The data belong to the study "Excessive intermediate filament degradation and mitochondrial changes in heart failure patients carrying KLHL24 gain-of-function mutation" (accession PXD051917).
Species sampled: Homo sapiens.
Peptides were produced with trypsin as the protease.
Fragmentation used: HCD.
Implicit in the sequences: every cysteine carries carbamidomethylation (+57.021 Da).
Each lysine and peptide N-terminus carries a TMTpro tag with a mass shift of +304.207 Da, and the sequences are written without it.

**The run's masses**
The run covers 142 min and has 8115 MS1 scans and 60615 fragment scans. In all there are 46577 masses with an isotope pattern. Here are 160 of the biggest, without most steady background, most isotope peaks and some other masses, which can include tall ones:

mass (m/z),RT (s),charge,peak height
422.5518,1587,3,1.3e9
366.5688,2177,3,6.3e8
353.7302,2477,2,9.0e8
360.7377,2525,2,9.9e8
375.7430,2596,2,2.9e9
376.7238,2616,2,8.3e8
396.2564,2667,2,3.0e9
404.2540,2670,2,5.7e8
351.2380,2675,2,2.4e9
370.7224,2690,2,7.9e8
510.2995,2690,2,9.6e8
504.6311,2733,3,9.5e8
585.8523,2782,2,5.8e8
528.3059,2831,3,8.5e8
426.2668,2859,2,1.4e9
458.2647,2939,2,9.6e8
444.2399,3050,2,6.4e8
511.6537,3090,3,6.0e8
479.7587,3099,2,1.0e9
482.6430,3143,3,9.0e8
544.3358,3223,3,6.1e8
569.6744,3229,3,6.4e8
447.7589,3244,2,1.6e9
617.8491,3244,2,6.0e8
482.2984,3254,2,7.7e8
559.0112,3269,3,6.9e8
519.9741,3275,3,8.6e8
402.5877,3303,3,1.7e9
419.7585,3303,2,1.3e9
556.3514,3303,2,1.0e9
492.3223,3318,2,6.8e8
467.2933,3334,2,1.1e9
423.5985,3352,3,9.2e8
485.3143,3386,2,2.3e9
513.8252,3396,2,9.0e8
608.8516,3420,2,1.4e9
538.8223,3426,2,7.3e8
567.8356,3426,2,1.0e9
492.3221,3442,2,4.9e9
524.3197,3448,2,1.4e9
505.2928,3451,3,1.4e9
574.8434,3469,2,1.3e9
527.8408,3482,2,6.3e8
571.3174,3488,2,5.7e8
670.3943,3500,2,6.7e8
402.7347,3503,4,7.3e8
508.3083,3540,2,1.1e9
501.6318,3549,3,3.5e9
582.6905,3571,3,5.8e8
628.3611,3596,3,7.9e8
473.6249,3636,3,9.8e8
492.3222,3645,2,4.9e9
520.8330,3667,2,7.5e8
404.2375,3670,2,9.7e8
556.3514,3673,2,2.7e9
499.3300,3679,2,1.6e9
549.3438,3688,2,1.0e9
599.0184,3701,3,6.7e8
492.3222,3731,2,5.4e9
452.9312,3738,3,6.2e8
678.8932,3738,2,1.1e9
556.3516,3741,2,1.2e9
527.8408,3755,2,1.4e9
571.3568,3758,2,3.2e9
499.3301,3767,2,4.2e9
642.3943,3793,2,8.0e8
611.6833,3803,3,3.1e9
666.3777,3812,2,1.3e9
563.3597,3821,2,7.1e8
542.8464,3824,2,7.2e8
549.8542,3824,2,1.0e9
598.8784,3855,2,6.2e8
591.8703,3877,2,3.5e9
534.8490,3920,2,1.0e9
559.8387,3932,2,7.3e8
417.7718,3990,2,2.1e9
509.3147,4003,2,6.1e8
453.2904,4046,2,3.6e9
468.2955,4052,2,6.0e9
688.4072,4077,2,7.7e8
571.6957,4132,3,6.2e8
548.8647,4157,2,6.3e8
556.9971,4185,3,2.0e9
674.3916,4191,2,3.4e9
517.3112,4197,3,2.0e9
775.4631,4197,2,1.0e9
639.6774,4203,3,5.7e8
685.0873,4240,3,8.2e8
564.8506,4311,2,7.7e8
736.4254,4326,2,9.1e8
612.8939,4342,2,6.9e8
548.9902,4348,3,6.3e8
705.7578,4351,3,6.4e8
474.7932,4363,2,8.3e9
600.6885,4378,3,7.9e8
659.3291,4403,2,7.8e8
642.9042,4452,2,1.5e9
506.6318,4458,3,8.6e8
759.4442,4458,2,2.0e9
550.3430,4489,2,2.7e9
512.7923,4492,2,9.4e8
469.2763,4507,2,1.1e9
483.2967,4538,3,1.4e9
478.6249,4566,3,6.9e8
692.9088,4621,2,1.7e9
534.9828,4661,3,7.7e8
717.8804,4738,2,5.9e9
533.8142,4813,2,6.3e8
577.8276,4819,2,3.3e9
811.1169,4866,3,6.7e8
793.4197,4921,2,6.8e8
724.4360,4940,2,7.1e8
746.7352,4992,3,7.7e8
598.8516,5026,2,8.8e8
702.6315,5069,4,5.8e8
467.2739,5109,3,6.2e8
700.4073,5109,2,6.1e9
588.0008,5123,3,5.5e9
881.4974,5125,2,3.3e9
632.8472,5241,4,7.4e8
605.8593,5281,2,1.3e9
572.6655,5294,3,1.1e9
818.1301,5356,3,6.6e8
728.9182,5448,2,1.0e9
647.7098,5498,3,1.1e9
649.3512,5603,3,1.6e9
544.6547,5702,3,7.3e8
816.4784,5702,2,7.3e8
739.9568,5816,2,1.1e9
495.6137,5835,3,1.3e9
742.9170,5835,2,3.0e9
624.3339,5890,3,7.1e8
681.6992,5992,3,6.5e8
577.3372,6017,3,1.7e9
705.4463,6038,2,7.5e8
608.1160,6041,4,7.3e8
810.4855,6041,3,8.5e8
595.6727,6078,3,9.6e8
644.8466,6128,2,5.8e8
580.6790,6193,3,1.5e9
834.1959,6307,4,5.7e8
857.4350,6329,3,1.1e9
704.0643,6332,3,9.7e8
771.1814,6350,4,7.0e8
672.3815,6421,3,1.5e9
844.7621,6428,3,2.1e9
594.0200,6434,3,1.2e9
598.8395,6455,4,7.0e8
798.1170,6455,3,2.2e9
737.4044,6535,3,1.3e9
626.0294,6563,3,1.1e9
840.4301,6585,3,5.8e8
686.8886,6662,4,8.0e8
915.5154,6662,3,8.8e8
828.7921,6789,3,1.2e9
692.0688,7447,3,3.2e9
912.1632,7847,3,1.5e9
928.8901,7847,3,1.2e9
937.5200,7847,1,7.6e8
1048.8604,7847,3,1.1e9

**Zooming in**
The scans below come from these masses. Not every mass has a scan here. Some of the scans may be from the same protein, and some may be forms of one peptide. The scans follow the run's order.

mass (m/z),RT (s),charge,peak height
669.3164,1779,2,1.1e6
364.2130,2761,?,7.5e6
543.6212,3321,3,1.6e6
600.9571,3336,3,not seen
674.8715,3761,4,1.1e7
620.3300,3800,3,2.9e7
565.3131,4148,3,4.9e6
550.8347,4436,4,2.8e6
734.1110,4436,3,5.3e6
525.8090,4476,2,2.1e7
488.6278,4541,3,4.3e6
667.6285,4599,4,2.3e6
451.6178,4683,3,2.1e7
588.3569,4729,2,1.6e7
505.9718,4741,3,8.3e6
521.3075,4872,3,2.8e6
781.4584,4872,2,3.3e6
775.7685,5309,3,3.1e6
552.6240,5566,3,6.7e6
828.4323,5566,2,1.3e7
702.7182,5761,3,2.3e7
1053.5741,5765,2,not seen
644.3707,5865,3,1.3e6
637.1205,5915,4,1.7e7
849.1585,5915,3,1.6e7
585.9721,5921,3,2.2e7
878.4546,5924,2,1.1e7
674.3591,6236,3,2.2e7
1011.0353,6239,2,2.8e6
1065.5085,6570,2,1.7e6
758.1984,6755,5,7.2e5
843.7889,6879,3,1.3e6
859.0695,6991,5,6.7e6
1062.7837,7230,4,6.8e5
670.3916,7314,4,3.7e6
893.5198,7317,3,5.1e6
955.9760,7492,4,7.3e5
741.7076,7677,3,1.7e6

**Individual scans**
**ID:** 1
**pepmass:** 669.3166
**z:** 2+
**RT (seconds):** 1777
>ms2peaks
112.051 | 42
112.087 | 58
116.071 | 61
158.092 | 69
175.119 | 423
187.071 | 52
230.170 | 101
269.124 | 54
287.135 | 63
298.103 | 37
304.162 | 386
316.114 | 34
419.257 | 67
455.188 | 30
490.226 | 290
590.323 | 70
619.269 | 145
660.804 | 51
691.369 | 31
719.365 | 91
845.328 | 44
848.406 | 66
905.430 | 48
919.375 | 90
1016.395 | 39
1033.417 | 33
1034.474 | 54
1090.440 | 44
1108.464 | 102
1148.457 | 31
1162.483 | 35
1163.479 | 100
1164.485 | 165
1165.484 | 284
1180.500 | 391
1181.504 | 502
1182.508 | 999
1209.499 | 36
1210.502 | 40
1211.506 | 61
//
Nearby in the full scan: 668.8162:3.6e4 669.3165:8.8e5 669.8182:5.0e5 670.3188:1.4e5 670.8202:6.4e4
Best hit: NGNEEGEER [almost certain, 99%]
Source protein: BOS complex subunit NOMO1 (NOMO1, Q15155) (or a close relative)
Annotation:
175.119	y1
304.162	y2
490.226	y4
619.269	y5
719.365	b4
919.375	y8
590.323	b3
158.092	y1-NH3
419.257	b1
848.406	b5
287.135	y2-NH3
112.087	imm. R-NH3
1034.474	b7
660.804	precursor-NH3++
905.430	b6
845.328	y7-NH3
298.103	int EEG-H2O
316.114	int EEG
691.369	a4

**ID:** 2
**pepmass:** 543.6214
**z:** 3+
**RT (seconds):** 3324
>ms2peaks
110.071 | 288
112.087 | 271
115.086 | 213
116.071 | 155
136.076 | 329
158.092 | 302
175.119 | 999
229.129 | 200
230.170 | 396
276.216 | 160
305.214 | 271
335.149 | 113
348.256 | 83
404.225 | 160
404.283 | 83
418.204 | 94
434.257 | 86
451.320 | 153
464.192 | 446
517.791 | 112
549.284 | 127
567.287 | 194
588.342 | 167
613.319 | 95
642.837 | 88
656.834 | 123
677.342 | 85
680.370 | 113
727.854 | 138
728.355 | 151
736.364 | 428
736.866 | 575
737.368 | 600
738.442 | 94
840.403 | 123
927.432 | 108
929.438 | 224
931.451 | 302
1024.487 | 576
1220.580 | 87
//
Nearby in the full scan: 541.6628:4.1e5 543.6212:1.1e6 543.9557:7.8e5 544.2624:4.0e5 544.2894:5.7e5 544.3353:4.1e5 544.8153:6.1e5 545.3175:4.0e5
Best hit: SGRPSCLYSAAR [almost certain, 99%]
Source protein: Isoform 4 of Leucine-rich repeat flightless-interacting protein 1 (LRRFIP1, Q32MZ4-4)
Annotation:
175.119	y1
1024.487	y9
136.076	imm. Y
158.092	y1-NH3
112.087	imm. R-NH3
305.214	whole tag
229.129	y2-NH3
567.287	y5
588.342	b3-NH3
404.225	y4
656.834	b9++
840.403	y7
680.370	y6
927.432	y8
613.319	b8++
1220.580	y11-NH3

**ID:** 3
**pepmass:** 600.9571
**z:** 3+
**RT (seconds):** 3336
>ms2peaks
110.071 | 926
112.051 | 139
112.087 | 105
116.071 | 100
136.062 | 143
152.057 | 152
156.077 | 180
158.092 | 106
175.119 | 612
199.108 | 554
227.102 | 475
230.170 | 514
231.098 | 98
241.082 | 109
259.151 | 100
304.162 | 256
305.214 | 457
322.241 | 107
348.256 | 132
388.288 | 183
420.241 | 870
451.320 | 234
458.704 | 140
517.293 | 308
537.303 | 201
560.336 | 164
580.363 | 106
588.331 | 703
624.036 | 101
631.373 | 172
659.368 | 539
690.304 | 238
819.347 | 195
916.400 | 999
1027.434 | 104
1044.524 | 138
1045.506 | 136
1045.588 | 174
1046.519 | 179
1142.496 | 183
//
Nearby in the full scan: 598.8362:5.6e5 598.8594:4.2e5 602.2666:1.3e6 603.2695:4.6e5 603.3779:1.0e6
Best hit: DPAAPEPEEQEER [almost certain, 99%]
Source protein: Ubiquitin-conjugating enzyme E2 E3 (UBE2E3, Q969T4)
Annotation:
916.400	y7
420.241	b1
588.331	b3
175.119	y1
199.108	int PE-CO
659.368	b4
227.102	int PE
305.214	whole tag
517.293	b2
304.162	y2
690.304	y5
819.347	y6
1142.496	y9
631.373	a4
560.336	a3
458.704	y7++
158.092	y1-NH3
112.087	imm. R-NH3
1027.434	y8-H2O

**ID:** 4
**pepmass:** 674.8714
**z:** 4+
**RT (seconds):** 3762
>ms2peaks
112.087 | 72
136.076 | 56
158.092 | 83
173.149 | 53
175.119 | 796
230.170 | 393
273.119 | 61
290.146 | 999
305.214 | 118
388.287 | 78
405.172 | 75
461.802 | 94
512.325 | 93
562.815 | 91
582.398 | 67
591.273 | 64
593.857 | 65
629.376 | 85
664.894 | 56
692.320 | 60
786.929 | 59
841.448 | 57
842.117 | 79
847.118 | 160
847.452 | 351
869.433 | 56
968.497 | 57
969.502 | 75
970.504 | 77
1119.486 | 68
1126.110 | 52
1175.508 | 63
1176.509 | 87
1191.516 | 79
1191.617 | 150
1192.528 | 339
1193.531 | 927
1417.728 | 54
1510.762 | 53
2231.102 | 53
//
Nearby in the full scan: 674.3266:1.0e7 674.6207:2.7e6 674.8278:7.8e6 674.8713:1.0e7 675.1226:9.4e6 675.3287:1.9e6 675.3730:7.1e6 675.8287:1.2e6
Best hit: KGQTYAAEDKTSVDDR [almost certain, 99%]
Source protein: Popeye domain-containing protein 1 (POPDC1, Q8NE79)
Annotation:
290.146	y2
175.119	y1
305.214	whole tag
461.802	b3++
512.325	b4++
562.815	y7++
629.376	b6++
158.092	y1-NH3
405.172	y3
112.087	imm. R-NH3
593.857	b5++
591.273	y5
273.119	y2-NH3
692.320	y6
786.929	b9++
136.076	imm. Y
664.894	b7++
1510.762	y11

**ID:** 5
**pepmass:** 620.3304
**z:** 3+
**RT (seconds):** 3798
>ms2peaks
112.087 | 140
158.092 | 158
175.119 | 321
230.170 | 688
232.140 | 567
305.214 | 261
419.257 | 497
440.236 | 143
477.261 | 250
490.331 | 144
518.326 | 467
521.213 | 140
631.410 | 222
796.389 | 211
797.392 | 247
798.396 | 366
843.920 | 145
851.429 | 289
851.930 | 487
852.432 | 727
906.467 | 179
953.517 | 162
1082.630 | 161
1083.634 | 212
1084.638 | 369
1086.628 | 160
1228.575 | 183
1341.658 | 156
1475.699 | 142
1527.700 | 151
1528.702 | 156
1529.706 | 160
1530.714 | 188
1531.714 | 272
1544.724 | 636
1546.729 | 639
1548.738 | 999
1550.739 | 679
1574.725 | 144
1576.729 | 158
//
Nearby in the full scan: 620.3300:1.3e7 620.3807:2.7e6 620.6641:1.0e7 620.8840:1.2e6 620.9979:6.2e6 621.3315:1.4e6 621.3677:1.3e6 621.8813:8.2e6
Best hit: NVICDKCEGR [almost certain, 99%]
Source protein: DnaJ homolog subfamily A member 1 (DNAJA1, P31689)
Annotation:
232.140	y2
419.257	b1
518.326	b2
175.119	y1
305.214	whole tag
477.261	y5++
631.410	b3
1228.575	y7
906.467	b5
953.517	y5
158.092	y1-NH3
1341.658	y8
490.331	a2
112.087	imm. R-NH3
521.213	y4

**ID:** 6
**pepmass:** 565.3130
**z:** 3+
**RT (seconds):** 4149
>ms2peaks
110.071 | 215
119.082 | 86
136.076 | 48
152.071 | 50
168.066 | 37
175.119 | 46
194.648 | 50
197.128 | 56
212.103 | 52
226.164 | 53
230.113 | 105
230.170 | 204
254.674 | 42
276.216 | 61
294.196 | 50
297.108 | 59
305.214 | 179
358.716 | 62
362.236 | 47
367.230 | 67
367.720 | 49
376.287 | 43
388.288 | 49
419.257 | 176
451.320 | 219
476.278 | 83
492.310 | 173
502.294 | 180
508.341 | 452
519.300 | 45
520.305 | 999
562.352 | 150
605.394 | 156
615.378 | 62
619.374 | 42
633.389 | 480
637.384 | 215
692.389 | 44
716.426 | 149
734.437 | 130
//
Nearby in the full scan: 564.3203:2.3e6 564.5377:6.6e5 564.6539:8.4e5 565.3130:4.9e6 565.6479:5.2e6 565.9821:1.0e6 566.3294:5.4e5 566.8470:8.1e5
Best hit: no peptide assigned

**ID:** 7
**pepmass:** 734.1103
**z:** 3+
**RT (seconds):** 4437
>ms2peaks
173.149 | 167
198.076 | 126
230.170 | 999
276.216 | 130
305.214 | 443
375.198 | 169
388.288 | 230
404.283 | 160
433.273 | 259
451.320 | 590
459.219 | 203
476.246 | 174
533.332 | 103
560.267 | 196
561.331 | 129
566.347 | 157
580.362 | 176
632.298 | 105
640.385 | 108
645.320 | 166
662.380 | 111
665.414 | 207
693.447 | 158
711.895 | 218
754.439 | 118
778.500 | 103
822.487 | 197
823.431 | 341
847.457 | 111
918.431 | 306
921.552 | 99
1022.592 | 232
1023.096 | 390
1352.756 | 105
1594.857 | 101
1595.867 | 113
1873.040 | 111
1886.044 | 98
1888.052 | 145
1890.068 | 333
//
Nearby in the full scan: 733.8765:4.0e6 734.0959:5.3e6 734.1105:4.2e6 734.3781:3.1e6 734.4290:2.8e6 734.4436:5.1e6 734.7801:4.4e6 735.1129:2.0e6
Best hit: QQTANKVEIEK [almost certain, 99%]
Source protein: Rab GTPase-activating protein 1 (RABGAP1, Q9Y3P9)
Annotation:
451.320	y1
305.214	whole tag
433.273	b1
822.487	y4
580.362	y2
693.447	y3
561.331	b2
754.439	b8++
662.380	b3
847.457	b5
640.385	b6++
533.332	a2
921.552	y5

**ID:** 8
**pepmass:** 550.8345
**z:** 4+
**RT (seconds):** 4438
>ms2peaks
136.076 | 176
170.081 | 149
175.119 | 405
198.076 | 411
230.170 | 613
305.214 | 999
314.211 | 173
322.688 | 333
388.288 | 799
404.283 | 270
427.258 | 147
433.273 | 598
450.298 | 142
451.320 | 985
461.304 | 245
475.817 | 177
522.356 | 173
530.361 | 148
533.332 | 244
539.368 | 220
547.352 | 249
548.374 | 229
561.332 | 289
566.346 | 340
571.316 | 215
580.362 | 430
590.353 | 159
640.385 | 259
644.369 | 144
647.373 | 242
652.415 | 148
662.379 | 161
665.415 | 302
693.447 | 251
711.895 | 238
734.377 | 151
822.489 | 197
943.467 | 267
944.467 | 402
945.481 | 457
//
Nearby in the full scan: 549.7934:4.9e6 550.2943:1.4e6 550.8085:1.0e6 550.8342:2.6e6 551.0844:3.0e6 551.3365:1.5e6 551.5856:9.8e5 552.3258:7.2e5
The same neutral mass as scan 7, at another charge and at about the same time. The peaks in common include that scan's b1, b2, b3, b6++, y1, y2, y3 and y4.
Best hit: QQTANKVEIEK [almost certain, 99%]
Source protein: Rab GTPase-activating protein 1 (RABGAP1, Q9Y3P9)
Annotation:
305.214	whole tag
451.320	y1
433.273	b1
580.362	y2
561.332	b2
640.385	b6++
693.447	y3
533.332	a2
822.489	y4
662.379	b3
644.369	b3-H2O

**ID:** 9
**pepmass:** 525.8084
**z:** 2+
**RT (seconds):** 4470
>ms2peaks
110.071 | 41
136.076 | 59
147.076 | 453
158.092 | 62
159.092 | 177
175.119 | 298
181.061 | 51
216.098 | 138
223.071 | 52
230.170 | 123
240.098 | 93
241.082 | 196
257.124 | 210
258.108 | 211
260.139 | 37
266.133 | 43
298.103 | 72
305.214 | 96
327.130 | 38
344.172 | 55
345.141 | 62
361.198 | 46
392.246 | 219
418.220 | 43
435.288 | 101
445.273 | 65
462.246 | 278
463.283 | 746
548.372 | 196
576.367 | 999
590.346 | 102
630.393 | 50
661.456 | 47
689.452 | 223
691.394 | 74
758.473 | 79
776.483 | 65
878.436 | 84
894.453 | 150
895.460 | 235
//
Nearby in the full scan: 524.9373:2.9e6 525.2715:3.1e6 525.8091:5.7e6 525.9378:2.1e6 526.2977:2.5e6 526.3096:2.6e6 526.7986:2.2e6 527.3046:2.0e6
Best hit: SALLSQQ [almost certain, 99%]
Source protein: Isoform 4 of Leucine-rich repeat flightless-interacting protein 1 (LRRFIP1, Q32MZ4-4)
Annotation:
576.367	b3
463.283	b2
147.076	y1
689.452	b4
392.246	b1
258.108	y2-NH3
257.124	y2-H2O
548.372	a3
216.098	int SQ
435.288	a2
305.214	whole tag
758.473	b5-H2O
445.273	b2-H2O
776.483	b5
345.141	y3-NH3
661.456	a4

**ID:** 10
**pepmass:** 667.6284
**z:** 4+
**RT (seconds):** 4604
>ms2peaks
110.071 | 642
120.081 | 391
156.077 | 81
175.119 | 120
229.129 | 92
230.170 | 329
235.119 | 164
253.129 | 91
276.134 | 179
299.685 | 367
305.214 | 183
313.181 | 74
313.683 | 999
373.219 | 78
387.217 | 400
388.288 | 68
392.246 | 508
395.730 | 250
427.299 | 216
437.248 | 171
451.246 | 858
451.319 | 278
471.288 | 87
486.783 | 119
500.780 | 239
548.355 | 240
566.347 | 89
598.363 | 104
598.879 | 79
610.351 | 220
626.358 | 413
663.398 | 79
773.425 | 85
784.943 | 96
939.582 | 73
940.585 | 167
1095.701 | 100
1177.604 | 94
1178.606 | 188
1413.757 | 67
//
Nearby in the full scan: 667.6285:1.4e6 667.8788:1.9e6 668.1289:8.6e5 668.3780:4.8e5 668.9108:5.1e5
Best hit: SPHFQVVNEETPKDK [almost certain, 99%]
Source protein: Rab GTPase-activating protein 1 (RABGAP1, Q9Y3P9)
Annotation:
313.683	b3++
451.246	b5++
110.071	imm. H
392.246	b1
626.358	b3
387.217	b4++
120.081	imm. F
451.319	y1
548.355	y4++
500.780	b6++
305.214	whole tag
276.134	int FQ
235.119	int PH
598.363	a3
1095.701	y4
784.943	y8++
566.347	y2
471.288	b2-H2O
773.425	b4
598.879	y5++
663.398	y6++

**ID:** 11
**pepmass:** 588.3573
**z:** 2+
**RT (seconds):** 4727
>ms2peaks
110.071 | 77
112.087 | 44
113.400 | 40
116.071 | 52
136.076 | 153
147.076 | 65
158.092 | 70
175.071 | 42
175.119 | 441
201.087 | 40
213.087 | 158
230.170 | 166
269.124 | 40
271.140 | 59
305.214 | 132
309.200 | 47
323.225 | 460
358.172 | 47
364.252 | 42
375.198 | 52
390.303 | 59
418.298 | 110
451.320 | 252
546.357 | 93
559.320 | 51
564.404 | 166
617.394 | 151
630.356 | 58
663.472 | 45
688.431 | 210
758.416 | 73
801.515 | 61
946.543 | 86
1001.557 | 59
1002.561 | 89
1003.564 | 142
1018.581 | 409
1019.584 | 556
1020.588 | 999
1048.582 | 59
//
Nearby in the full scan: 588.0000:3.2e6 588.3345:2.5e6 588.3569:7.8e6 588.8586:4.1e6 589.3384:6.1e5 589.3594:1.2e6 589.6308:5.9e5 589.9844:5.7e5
Best hit: LQAALAER [almost certain, 99%]
Source protein: Tubulin-specific chaperone C (TBCC, Q15814)
Annotation:
175.119	y1
688.431	b4
617.394	b3
305.214	whole tag
418.298	b1
546.357	b2
758.416	y7
158.092	y1-NH3
801.515	b5
390.303	a1
271.140	int QAA
630.356	y6
375.198	y3
559.320	y5
358.172	y3-NH3
112.087	imm. R-NH3

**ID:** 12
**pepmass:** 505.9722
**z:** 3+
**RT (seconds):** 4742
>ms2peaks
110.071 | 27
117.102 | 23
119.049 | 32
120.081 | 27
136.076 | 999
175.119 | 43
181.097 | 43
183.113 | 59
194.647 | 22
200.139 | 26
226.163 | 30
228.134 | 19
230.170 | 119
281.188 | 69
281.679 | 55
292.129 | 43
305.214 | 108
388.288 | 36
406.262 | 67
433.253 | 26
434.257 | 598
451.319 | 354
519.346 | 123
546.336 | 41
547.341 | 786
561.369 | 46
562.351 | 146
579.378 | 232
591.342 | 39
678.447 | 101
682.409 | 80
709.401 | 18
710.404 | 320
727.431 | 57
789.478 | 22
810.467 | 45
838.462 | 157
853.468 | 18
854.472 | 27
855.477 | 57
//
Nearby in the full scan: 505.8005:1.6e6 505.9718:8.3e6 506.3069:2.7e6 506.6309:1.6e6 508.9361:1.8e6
Best hit: EIYQVQK [almost certain, 98%]
Source protein: Isoform 4 of Leucine-rich repeat flightless-interacting protein 1 (LRRFIP1, Q32MZ4-4)
Annotation:
136.076	imm. Y
547.341	b2
434.257	b1
451.319	y1
710.404	b3
579.378	y2
838.462	b4
562.351	y2-NH3
519.346	a2
305.214	whole tag
678.447	y3
682.409	a3
406.262	a1
281.679	y2-NH3++
561.369	y2-H2O
810.467	a4
292.129	int YQ
226.163	y1++
200.139	int QV-CO
789.478	y4-NH3
228.134	int QV

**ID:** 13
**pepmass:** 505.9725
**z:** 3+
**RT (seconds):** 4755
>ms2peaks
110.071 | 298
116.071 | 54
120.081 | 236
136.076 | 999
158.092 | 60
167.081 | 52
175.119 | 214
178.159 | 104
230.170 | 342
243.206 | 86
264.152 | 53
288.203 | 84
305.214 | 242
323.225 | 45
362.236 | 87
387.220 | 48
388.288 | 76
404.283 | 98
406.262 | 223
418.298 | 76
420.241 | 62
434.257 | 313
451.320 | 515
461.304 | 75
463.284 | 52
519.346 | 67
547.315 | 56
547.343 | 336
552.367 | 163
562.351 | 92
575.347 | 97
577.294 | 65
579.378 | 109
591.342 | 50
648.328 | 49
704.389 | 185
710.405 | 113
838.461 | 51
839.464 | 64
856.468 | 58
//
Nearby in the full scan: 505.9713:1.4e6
Same precursor as scan 12 and at about the same time. Recurring here: scan 12's b1, b2, b3, b4, y1 and y2.
Best hit: EIYQVQK [almost certain, 98%]
Source protein: Isoform 4 of Leucine-rich repeat flightless-interacting protein 1 (LRRFIP1, Q32MZ4-4)
Annotation:
136.076	imm. Y
451.320	y1
547.343	b2
434.257	b1
305.214	whole tag
406.262	a1
710.405	b3
579.378	y2
562.351	y2-NH3
519.346	a2
838.461	b4

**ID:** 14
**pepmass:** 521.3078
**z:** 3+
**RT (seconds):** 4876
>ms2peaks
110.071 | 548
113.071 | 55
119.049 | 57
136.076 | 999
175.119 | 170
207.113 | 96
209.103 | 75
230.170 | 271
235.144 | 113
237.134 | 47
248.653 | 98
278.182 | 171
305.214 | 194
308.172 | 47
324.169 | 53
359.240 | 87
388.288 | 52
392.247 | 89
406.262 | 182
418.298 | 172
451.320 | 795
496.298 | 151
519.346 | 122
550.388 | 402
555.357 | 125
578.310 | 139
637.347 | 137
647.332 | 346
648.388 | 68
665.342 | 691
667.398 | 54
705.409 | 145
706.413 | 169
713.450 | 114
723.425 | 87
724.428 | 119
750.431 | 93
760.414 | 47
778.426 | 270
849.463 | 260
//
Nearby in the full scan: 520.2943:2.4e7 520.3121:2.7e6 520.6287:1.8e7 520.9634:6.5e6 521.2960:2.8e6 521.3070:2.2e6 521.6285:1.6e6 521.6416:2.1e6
Best hit: SEGSLAYVK [almost certain, 99%]
Source protein: Exocyst complex component 2 (EXOC2, Q96KP1)
Annotation:
136.076	imm. Y
451.320	y1
665.342	b4
550.388	y2
647.332	b4-H2O
778.426	b5
849.463	b6
305.214	whole tag
578.310	b3
637.347	a4
713.450	y3
750.431	a5
392.247	b1
760.414	b5-H2O
Likely co-fragmented peptide: TLEGMGAVHALR, 3+, precursor 520.29. Ions: y1 175.119, y3 359.240, y4 496.298, b2 519.346, b3 648.388, b4 705.409, y7 723.425

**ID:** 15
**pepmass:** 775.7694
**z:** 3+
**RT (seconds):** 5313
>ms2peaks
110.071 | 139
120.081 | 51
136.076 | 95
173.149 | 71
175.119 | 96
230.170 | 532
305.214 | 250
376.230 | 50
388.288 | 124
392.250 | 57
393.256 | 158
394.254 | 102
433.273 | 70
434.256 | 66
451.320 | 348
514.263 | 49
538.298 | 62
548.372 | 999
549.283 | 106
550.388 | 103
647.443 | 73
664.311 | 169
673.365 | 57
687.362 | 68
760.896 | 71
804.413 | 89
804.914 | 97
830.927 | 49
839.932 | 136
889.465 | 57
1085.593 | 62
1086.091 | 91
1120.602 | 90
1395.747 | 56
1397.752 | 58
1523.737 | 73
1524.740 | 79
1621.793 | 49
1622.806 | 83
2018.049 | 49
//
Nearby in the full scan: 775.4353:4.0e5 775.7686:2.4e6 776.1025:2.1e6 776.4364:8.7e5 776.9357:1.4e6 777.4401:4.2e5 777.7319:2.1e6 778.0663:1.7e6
Best hit: EDDGKGYFSAVPK [almost certain, 99%]
Source protein: Rab GTPase-activating protein 1 (RABGAP1, Q9Y3P9)
Annotation:
548.372	y2
451.320	y1
305.214	whole tag
664.311	b3
839.932	b10++
549.283	b2
394.254	y5-H2O++
804.914	b9++ isotope
136.076	imm. Y
804.413	b9++
647.443	y3
760.896	b8++
687.362	b7++
434.256	b1
889.465	b11++
120.081	imm. F
830.927	b10-H2O++

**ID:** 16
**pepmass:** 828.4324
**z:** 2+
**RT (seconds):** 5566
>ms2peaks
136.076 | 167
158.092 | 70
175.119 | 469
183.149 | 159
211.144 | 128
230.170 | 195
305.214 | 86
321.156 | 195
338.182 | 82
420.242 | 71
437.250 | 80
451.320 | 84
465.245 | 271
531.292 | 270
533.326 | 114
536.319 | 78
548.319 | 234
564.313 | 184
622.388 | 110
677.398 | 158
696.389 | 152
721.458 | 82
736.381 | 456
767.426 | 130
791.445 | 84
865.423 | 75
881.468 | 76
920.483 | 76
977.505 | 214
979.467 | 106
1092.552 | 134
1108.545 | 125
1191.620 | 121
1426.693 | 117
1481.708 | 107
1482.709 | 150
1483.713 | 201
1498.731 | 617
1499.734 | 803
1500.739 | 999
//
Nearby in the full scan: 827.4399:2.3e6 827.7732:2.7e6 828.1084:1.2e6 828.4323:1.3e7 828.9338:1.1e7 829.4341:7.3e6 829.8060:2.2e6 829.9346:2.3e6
Best hit: CVLNEGMPIYR [almost certain, 99%]
Source protein: DnaJ homolog subfamily A member 1 (DNAJA1, P31689)
Annotation:
175.119	y1
736.381	y6
465.245	b1
531.292	y4-NH3
548.319	y4
977.505	b6
321.156	y2-NH3
564.313	b2
136.076	imm. Y
183.149	int PI-CO
677.398	b3
1092.552	y9
211.144	int PI
1108.545	b7
1191.620	y10
979.467	y8
305.214	whole tag
791.445	b4
338.182	y2
437.250	a1
536.319	a2
920.483	b5
865.423	y7
158.092	y1-NH3

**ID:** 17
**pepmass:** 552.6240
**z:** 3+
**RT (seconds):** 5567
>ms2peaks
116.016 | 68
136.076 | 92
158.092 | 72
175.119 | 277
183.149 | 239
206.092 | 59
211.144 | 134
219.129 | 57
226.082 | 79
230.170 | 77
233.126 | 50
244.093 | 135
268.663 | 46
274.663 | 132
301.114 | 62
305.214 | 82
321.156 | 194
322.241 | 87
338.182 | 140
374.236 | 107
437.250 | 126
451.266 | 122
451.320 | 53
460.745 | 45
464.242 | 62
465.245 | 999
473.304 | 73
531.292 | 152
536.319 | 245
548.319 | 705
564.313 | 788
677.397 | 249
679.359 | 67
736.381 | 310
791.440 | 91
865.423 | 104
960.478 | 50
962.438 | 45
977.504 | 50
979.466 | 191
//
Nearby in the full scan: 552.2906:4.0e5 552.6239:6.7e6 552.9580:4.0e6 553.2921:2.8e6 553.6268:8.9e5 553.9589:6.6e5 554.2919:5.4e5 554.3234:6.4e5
The same neutral mass as scan 16, in a different charge state and at about the same time. The peaks in common include that scan's b4, b6, y1, y2, y4, y6, y7 and y8.
Best hit: CVLNEGMPIYR [almost certain, 99%]
Source protein: DnaJ homolog subfamily A member 1 (DNAJA1, P31689)
Annotation:
465.245	b1
564.313	b2
548.319	y4
736.381	y6
175.119	y1
677.397	b3
536.319	a2
183.149	int PI-CO
321.156	y2-NH3
979.466	y8
531.292	y4-NH3
338.182	y2
244.093	int NE
211.144	int PI
274.663	y4++
437.250	a1
451.266	y3
865.423	y7
136.076	imm. Y
791.440	b4
305.214	whole tag
226.082	int NE-H2O
158.092	y1-NH3
679.359	y5
301.114	int NEG
977.504	b6
960.478	b6-NH3
962.438	y8-NH3

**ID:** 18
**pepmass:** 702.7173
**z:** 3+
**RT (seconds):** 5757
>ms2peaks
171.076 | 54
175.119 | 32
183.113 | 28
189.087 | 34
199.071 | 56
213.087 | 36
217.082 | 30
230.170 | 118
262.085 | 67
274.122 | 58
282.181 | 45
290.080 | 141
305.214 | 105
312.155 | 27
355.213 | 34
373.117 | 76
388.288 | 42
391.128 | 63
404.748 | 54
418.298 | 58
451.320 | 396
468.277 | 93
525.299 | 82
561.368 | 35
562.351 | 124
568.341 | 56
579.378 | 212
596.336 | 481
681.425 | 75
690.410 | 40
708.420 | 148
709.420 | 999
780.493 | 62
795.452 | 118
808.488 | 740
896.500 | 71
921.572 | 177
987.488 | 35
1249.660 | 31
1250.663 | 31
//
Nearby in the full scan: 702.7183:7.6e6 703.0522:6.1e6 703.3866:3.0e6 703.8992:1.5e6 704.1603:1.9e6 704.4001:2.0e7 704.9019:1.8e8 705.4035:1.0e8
Best hit: YGALVICETSEQK [almost certain, 99%]
Source protein: Elongation factor Ts, mitochondrial (TSFM, P43897)
Annotation:
709.420	b4
808.488	b5
596.336	b3
451.320	y1
579.378	y2
921.572	b6
708.420	y3
290.080	int CE
562.351	y2-NH3
795.452	y4
305.214	whole tag
468.277	b1
525.299	b2
373.117	int CET-H2O
681.425	a4
896.500	y5
262.085	int CE-CO
391.128	int CET
780.493	a5
274.122	int IC
199.071	int SE-H2O
568.341	a3
171.076	int TS-H2O
690.410	y3-H2O
561.368	y2-H2O
189.087	int TS
217.082	int SE

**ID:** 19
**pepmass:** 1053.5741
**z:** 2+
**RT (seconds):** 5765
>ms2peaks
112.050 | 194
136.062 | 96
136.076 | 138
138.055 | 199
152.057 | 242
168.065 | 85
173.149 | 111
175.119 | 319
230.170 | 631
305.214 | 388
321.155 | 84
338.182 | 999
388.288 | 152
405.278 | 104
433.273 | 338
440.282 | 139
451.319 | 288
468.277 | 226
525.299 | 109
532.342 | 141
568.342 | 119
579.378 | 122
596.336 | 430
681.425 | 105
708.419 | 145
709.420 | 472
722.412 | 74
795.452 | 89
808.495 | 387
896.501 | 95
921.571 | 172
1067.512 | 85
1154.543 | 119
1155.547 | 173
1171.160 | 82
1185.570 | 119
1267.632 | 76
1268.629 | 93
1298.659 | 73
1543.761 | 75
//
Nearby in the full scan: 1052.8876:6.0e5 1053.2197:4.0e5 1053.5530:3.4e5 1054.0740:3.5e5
The same neutral mass as scan 18, in a different charge state and at about the same time. Recurring here: that scan's b4, b5, b6, y1, y2, y3, y4 and y5.
Best hit: YGALVICETSEQK [almost certain, 99%]
Source protein: Elongation factor Ts, mitochondrial (TSFM, P43897)
Annotation:
709.420	b4
596.336	b3
305.214	whole tag
808.495	b5
451.319	y1
468.277	b1
921.571	b6
708.419	y3
440.282	a1
136.076	imm. Y
579.378	y2
568.342	a3
1185.570	y7
525.299	b2
681.425	a4
896.501	y5
795.452	y4
1298.659	y8

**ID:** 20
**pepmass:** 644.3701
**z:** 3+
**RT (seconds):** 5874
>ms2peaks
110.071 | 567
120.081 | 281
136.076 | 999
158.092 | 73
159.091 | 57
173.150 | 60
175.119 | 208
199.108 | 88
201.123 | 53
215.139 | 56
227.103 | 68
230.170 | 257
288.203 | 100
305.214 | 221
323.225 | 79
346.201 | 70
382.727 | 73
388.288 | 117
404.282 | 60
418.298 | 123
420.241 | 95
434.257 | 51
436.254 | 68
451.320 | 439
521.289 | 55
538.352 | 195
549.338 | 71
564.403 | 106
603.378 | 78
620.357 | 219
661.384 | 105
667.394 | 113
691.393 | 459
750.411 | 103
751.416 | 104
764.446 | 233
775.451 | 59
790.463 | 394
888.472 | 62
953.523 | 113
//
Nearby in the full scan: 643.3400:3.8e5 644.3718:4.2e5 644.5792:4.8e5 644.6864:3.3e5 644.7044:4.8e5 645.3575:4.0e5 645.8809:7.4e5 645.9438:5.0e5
Best hit: DTVAVYLTPESK [almost certain, 99%]
Source protein: Exocyst complex component 2 (EXOC2, Q96KP1)
Annotation:
136.076	imm. Y
691.393	b4
451.320	y1
790.463	b5
764.446	y4
305.214	whole tag
620.357	b3
538.352	y2
667.394	y3
953.523	b6
420.241	b1
199.108	int TP
382.727	y4++
227.103	int PE
215.139	int LT
521.289	b2
201.123	int TV

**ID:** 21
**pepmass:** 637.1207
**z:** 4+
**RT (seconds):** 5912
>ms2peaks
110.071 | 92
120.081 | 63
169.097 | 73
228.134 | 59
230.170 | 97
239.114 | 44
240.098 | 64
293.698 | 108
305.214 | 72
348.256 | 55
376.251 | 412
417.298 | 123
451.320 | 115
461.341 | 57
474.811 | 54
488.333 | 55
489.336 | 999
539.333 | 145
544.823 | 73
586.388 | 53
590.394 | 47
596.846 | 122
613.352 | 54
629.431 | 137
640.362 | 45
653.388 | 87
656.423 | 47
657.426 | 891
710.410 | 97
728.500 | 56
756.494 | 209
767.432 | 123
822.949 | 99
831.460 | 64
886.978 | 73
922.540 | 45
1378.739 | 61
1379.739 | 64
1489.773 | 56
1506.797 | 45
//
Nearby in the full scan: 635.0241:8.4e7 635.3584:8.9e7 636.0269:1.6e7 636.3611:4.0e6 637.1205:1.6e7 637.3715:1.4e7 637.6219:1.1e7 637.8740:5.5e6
Best hit: ALPAVQQNNLDEDLIRK [almost certain, 99%]
Source protein: Ubiquitin-like modifier-activating enzyme 1 (UBA1, P22314)
Annotation:
489.336	b2
657.426	b4
376.251	b1
756.494	b5
539.333	y6++
629.431	a4
767.432	y10++
417.298	y4++
596.846	y7++
451.320	y1
822.949	y11-NH3++
710.410	y9++
653.388	y8++
886.978	y12-NH3++
169.097	int PA
305.214	whole tag
831.460	y11++
228.134	int VQ
461.341	a2
728.500	a5
348.256	a1
474.811	y5++
586.388	b3
590.394	y2-NH3

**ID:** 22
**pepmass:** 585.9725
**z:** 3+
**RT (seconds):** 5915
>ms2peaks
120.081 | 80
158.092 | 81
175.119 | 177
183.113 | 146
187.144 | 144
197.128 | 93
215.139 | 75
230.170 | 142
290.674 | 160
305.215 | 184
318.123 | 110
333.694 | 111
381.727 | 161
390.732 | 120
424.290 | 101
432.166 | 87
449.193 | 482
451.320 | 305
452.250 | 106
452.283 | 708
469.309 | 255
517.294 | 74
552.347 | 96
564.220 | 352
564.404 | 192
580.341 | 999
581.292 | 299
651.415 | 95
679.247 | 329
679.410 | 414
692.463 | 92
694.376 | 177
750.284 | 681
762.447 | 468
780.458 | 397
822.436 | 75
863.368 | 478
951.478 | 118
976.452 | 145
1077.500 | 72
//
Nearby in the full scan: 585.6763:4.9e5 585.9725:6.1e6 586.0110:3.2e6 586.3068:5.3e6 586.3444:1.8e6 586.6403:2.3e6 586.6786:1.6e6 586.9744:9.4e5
Best hit: FQVTIIADDNCR [almost certain, 99%]
Source protein: Popeye domain-containing protein 1 (POPDC1, Q8NE79)
Annotation:
580.341	b2
452.283	b1
750.284	y6
449.193	y3
863.368	y7
762.447	b4-H2O
679.410	b3
780.458	b4
564.220	y4
679.247	y5
305.215	whole tag
175.119	y1
976.452	y8
187.144	int TI-CO
318.123	y2-NH3
424.290	a1
552.347	a2
651.415	a3
197.128	int TI-H2O
432.166	y3-NH3
158.092	y1-NH3
120.081	imm. F
215.139	int TI
1077.500	y9
Likely co-fragmented peptide: M(+15.99)ELQEIQLK, 3+, precursor 586.01. Ions: y1 451.320, y2 564.404, b2 581.292, y3 692.463, b3 694.376, b4 822.436, b5 951.478

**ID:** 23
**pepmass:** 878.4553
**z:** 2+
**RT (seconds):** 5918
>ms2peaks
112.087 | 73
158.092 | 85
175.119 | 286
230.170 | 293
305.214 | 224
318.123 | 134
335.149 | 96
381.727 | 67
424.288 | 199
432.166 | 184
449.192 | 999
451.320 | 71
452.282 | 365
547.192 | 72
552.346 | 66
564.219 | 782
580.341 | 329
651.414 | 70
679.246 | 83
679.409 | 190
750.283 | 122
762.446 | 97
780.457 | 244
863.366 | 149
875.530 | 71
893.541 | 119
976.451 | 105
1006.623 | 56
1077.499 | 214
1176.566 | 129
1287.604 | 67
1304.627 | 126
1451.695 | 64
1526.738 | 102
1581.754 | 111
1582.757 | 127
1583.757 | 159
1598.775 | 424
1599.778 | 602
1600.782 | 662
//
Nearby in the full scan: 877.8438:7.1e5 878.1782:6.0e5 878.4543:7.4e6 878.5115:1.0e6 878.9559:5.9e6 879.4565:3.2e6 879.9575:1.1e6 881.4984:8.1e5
Same neutral mass as scan 22, in a different charge state and at about the same time. The peaks in common include scan 22's y1, y3, y4, y5, y6, y7, y8 and y9.
Best hit: FQVTIIADDNCR [almost certain, 99%]
Source protein: Popeye domain-containing protein 1 (POPDC1, Q8NE79)
Annotation:
449.192	y3
564.219	y4
452.282	b1
580.341	b2
175.119	y1
780.457	b4
305.214	whole tag
1077.499	y9
424.288	a1
679.409	b3
432.166	y3-NH3
863.366	y7
318.123	y2-NH3
1176.566	y10
1304.627	y11
750.283	y6
893.541	b5
976.451	y8
762.446	b4-H2O
335.149	y2
158.092	y1-NH3
679.246	y5
112.087	imm. R-NH3
547.192	y4-NH3
875.530	b5-H2O
651.414	a3
1287.604	y11-NH3
552.346	a2
1006.623	b6

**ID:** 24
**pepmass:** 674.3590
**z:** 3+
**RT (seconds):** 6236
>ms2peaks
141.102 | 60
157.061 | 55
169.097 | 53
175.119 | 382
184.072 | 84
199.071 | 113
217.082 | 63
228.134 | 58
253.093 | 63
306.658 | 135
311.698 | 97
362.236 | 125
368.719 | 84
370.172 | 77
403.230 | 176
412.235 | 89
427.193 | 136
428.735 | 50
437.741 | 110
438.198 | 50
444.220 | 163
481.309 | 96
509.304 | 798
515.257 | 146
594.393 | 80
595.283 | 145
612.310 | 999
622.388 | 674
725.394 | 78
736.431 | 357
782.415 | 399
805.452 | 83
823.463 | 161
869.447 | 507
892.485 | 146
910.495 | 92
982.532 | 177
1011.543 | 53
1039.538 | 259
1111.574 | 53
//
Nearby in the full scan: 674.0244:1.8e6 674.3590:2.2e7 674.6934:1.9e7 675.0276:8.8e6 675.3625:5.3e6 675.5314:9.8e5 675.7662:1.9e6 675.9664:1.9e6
Best hit: GFLNSSELSGLPAGPDR [almost certain, 99%]
Source protein: Elongation factor Ts, mitochondrial (TSFM, P43897)
Annotation:
612.310	y6
509.304	b2
622.388	b3
869.447	y9
782.415	y8
175.119	y1
736.431	b4
1039.538	b7
982.532	y10
444.220	y4
823.463	b5
892.485	b6-H2O
515.257	y5
595.283	y6-NH3
427.193	y4-NH3
306.658	y6++
362.236	b1
199.071	int SE-H2O
481.309	a2
910.495	b6
805.452	b5-H2O
594.393	a3
725.394	y7
370.172	y3-NH3
217.082	int SE
141.102	int PA-CO
228.134	int LN
169.097	int PA
1011.543	a7
1111.574	y11
438.198	int PAGPD

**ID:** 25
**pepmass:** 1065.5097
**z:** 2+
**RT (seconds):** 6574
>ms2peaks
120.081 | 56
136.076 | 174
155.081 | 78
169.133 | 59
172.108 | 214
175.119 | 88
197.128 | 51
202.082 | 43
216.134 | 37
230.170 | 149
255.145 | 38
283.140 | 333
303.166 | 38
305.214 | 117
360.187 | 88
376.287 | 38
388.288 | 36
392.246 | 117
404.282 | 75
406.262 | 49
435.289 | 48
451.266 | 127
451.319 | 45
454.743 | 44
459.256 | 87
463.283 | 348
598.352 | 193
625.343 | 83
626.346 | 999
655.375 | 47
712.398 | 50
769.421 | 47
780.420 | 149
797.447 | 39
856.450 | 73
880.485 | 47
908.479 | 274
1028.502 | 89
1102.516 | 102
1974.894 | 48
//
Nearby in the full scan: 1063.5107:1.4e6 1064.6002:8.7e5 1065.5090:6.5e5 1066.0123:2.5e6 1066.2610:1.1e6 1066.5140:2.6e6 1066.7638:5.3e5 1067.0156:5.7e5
Best hit: TFSICDTSNFSDYIR [more likely than not, 80%]; alternatively none of these [less likely, 20%]
Source protein: Ubiquitin-like modifier-activating enzyme 1 (UBA1, P22314), if the peptide is right
Annotation:
136.076	imm. Y
451.266	y3
305.214	whole tag
1102.516	y9
1028.502	b6
175.119	y1
120.081	imm. F
406.262	b1

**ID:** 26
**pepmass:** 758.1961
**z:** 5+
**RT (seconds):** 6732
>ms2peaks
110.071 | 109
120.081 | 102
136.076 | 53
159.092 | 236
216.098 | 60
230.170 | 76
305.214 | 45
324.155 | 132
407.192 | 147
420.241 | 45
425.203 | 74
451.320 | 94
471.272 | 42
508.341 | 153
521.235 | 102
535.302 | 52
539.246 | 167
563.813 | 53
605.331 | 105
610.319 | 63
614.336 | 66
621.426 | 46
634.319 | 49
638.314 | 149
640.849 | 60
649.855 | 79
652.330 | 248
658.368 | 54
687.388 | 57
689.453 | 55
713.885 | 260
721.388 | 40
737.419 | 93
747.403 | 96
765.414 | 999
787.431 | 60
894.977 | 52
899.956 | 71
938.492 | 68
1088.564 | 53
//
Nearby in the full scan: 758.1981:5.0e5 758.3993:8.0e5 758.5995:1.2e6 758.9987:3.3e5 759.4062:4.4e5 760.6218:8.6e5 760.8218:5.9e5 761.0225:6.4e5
Best hit: AVTLHDQGTAQWADLSSQFYLREEDIGK [almost certain, 99%]
Source protein: Ubiquitin-like modifier-activating enzyme 1 (UBA1, P22314)
Annotation:
713.885	b11++
159.092	imm. W
508.341	y2
110.071	imm. H
605.331	b9-H2O++
120.081	imm. F
451.320	y1
649.855	b10++
899.956	b14++
938.492	y13++
614.336	b9++
640.849	b10-H2O++
787.431	y10++
689.453	b4
563.813	b8++
136.076	imm. Y
535.302	b7++
894.977	y12++
621.426	y3
305.214	whole tag
471.272	b6++

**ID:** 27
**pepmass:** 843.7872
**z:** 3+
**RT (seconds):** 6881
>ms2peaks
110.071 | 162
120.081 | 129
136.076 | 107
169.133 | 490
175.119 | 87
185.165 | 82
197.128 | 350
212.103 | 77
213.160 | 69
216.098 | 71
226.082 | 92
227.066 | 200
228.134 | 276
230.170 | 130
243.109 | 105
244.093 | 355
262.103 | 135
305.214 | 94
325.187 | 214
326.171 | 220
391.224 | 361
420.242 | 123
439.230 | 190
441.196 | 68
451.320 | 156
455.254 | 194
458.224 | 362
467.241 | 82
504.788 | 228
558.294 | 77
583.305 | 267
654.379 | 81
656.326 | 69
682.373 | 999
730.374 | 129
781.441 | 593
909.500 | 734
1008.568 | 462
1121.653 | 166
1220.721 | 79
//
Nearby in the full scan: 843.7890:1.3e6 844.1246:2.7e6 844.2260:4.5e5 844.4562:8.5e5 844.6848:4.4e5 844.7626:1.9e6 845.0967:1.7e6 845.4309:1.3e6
Best hit: DYVVQVIVSQPVQNPTPVEN [almost certain, 99%]
Source protein: Ubiquitin domain-containing protein 2 (UBTD2, Q8WUN7)
Annotation:
682.373	b3
909.500	b5
781.441	b4
169.133	int PV-CO
1008.568	b6
458.224	y4
244.093	y2-H2O
197.128	int PV
228.134	int VQ
583.305	b2
326.171	int PVE
325.187	int QPV
439.230	int PVQN
1121.653	b7
262.103	y2
420.242	b1
136.076	imm. Y
243.109	int QN
305.214	whole tag
185.165	int VI-CO
654.379	a3
1220.721	b8
212.103	int NP
216.098	int SQ
213.160	int VI
656.326	y6
441.196	y4-NH3

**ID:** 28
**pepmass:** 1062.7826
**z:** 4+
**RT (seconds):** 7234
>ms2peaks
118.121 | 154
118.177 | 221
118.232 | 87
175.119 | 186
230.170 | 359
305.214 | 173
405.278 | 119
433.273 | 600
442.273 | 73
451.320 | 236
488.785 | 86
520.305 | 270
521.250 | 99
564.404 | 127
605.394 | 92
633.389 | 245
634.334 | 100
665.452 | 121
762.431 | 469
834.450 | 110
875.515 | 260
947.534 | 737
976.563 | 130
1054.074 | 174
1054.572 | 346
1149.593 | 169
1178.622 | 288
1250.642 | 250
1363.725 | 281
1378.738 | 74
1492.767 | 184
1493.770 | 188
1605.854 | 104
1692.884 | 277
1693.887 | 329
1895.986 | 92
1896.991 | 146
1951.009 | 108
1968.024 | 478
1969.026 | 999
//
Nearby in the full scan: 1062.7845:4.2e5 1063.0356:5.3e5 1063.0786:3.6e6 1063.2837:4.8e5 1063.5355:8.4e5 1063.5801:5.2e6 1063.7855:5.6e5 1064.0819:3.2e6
Best hit: HQYYNQEWTLWDRFEVQGLQPNGEEMTLK [about even, 60%]; alternatively none of these [about even, 40%]
Source protein: Ubiquitin-like modifier-activating enzyme 1 (UBA1, P22314), if the peptide is right
Annotation:
1054.572	y6
451.320	y1
305.214	whole tag
564.404	y2
665.452	y3
442.273	b1
Likely co-fragmented peptide: QSLELTSDLSILQMSR, 2+, precursor 1063.08. Ions: y1 175.119, b2 520.305, y4 521.250, b3 633.389, y5 634.334, b4 762.431, y7 834.450, b5 875.515, y8 947.534, b6 976.563, y10 1149.593, b8 1178.622, y11 1250.642, y12 1363.725, b10 1378.738, y13 1492.767, y14 1605.854, y15 1692.884

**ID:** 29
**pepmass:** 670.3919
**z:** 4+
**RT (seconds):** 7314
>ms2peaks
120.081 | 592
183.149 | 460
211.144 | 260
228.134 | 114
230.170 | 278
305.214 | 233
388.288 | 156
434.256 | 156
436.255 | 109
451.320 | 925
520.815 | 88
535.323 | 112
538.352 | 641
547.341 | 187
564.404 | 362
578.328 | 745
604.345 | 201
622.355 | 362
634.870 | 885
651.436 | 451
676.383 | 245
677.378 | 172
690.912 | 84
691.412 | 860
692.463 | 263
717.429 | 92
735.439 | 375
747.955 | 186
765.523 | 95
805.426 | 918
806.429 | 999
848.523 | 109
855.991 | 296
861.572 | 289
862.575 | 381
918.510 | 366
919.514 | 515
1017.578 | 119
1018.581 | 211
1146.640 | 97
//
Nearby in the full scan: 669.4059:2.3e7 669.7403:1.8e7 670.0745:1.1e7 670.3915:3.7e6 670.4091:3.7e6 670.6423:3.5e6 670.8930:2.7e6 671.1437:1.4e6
Best hit: TSKDDLLLTDFEGALK [almost certain, 99%]
Source protein: Rab GTPase-activating protein 1 (RABGAP1, Q9Y3P9)
Annotation:
451.320	y1
634.870	b6++
691.412	b7++
578.328	b5++
120.081	imm. F
564.404	y2
855.991	b10++
692.463	y4
305.214	whole tag
747.955	b8++
520.815	b4++

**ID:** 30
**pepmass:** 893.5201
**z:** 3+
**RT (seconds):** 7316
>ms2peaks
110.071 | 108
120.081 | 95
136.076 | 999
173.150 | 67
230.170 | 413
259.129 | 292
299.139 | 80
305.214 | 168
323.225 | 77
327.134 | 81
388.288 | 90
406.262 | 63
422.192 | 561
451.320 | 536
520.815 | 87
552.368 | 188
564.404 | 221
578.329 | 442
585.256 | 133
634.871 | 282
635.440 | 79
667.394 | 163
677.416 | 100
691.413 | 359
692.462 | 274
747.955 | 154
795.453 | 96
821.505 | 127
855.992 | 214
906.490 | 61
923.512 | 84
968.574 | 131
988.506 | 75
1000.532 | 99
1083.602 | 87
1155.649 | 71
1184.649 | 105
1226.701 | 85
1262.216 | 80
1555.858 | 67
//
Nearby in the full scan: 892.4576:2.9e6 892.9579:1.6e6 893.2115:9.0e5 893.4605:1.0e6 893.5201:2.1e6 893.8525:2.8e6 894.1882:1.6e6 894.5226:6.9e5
Same neutral mass as scan 29, in a different charge state and at about the same time. Shared peaks include scan 29's b5++, b6++, b7++, b8++, b10++, y1, y2 and y4.
Best hit: TSKDDLLLTDFEGALK [almost certain, 99%]
Source protein: Rab GTPase-activating protein 1 (RABGAP1, Q9Y3P9)
Annotation:
451.320	y1
578.329	b5++
691.413	b7++
634.871	b6++
692.462	y4
564.404	y2
855.992	b10++
305.214	whole tag
747.955	b8++
968.574	y6
821.505	y5
1184.649	y8
120.081	imm. F
1083.602	y7
520.815	b4++
635.440	y3
1155.649	b5
406.262	b1

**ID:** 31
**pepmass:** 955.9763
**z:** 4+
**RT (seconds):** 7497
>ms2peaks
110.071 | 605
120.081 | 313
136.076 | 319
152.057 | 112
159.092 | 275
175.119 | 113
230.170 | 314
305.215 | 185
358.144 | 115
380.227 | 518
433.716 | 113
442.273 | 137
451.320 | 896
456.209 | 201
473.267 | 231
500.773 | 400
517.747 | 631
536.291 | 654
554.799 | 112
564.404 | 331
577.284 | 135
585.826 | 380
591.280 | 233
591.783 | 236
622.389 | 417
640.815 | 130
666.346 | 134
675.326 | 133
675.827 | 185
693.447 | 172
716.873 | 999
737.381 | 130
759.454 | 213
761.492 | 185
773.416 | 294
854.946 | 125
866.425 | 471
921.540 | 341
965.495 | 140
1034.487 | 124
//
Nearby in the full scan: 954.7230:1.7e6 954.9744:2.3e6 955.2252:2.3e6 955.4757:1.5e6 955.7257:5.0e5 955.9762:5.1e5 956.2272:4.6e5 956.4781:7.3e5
Best hit: HGFESGDFVSFSEVQGMVELNGNQPMEIK [highly likely, 90%]
Source protein: Ubiquitin-like modifier-activating enzyme 1 (UBA1, P22314)
Annotation:
451.320	y1
517.747	b7++
110.071	imm. H
921.540	y5
564.404	y2
120.081	imm. F
591.783	b8++ isotope
591.280	b8++
675.827	b10-H2O++ isotope
305.215	whole tag
693.447	y3
442.273	b1
675.326	b10-H2O++
640.815	b9++
1034.487	b7
358.144	int PME

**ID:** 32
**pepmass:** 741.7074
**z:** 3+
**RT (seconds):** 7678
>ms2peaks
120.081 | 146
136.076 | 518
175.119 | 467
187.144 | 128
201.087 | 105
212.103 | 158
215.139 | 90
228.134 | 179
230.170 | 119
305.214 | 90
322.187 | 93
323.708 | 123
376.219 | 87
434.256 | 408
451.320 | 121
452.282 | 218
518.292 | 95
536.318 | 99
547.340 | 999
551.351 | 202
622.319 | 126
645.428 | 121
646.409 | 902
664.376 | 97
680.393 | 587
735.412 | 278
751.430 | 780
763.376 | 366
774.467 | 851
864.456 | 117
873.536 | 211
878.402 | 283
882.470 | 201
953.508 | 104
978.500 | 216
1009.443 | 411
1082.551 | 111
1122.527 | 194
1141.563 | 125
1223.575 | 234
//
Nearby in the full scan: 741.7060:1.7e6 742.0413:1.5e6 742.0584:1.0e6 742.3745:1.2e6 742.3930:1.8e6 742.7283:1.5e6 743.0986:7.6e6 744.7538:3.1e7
Best hit: FVEAMAEYNEAQTLFR [almost certain, 99%]
Source protein: Syntaxin-2 (STX2, P32856)
Annotation:
751.430	b4
680.393	b3
136.076	imm. Y
175.119	y1
735.412	y6
452.282	b1
978.500	y8
551.351	b2
882.470	b5
120.081	imm. F
187.144	int TL-CO
1141.563	y9
864.456	y7
1082.551	b7
201.087	int EA
953.508	b6
536.318	y4
664.376	y5
322.187	y2
305.214	whole tag
215.139	int TL
Likely co-fragmented peptide: ELVQVQTLMDNMTLER, 3+, precursor 742.06. Ions: y4 518.292, b2 547.340, b3 646.409, y6 763.376, b4 774.467, b5 873.536, y7 878.402, y8 1009.443, y9 1122.527, y10 1223.575

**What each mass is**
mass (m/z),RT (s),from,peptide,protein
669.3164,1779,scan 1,NGNEEGEER,NOMO1 (or a close relative)
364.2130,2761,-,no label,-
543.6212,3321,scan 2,SGRPSCLYSAAR,LRRFIP1
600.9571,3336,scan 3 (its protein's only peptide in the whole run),DPAAPEPEEQEER,UBE2E3 (rests on one peptide)
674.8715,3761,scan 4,KGQTYAAEDKTSVDDR,POPDC1
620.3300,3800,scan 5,NVICDKCEGR,DNAJA1
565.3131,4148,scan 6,no label,-
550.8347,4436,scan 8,QQTANKVEIEK,RABGAP1
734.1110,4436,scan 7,QQTANKVEIEK,RABGAP1
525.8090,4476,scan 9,SALLSQQ,LRRFIP1
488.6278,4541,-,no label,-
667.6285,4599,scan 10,SPHFQVVNEETPKDK,RABGAP1
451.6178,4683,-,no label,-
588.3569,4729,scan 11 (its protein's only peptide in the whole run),LQAALAER,TBCC (rests on one peptide)
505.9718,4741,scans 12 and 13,EIYQVQK,LRRFIP1
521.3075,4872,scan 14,SEGSLAYVK,EXOC2
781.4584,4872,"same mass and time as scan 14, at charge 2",SEGSLAYVK,EXOC2
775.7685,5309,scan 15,EDDGKGYFSAVPK,RABGAP1
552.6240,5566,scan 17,CVLNEGMPIYR,DNAJA1
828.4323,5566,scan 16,CVLNEGMPIYR,DNAJA1
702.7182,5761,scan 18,YGALVICETSEQK,TSFM
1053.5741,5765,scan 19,YGALVICETSEQK,TSFM
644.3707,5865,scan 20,DTVAVYLTPESK,EXOC2
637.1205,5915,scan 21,ALPAVQQNNLDEDLIRK,UBA1
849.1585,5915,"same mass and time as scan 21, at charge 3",ALPAVQQNNLDEDLIRK,UBA1
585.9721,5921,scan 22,FQVTIIADDNCR,POPDC1
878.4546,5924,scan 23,FQVTIIADDNCR,POPDC1
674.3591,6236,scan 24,GFLNSSELSGLPAGPDR,TSFM
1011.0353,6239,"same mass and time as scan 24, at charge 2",GFLNSSELSGLPAGPDR,TSFM
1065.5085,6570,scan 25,TFSICDTSNFSDYIR (uncertain),"UBA1, if the peptide is right"
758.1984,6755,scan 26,AVTLHDQGTAQWADLSSQFYLREEDIGK,UBA1
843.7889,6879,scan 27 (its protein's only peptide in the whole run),DYVVQVIVSQPVQNPTPVEN,UBTD2 (rests on one peptide)
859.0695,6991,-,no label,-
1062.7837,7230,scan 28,HQYYNQEWTLWDRFEVQGLQPNGEEMTLK (uncertain),"UBA1, if the peptide is right"
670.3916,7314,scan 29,TSKDDLLLTDFEGALK,RABGAP1
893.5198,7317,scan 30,TSKDDLLLTDFEGALK,RABGAP1
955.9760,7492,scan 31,HGFESGDFVSFSEVQGMVELNGNQPMEIK,UBA1
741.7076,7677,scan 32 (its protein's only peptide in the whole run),FVEAMAEYNEAQTLFR,STX2 (rests on one peptide)

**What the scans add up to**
- Scans 2, 9, 12 and 13: 3 peptides of Isoform 4 of Leucine-rich repeat flightless-interacting protein 1 (LRRFIP1, Q32MZ4-4). These scans cover residues 61-67, 146-157 and 634-640 of its 640 residues.
- Scans 4, 22 and 23: 2 peptides of Popeye domain-containing protein 1 (POPDC1, Q8NE79). These scans cover residues 157-172 and 215-226 of its 360 residues.
- Scans 5, 16 and 17: 2 peptides of DnaJ homolog subfamily A member 1 (DNAJA1, P31689). These scans cover residues 131-140 and 302-312 of its 397 residues.
- Scans 7, 8, 10, 15, 29 and 30: 4 peptides of Rab GTPase-activating protein 1 (RABGAP1, Q9Y3P9). These scans cover residues 300-312, 389-403, 766-781 and 951-961 of its 1069 residues.
- Scans 14 and 20: 2 peptides of Exocyst complex component 2 (EXOC2, Q96KP1). These scans cover residues 198-206 and 863-874 of its 924 residues.
- Scans 18, 19 and 24: 2 peptides of Elongation factor Ts, mitochondrial (TSFM, P43897). These scans cover residues 162-178 and 234-246 of its 325 residues.
- Scans 21, 26 and 31: 3 peptides of Ubiquitin-like modifier-activating enzyme 1 (UBA1, P22314). These scans cover residues 98-125, 240-268 and 369-385 of its 1058 residues. Scans 25 and 28 may belong here too.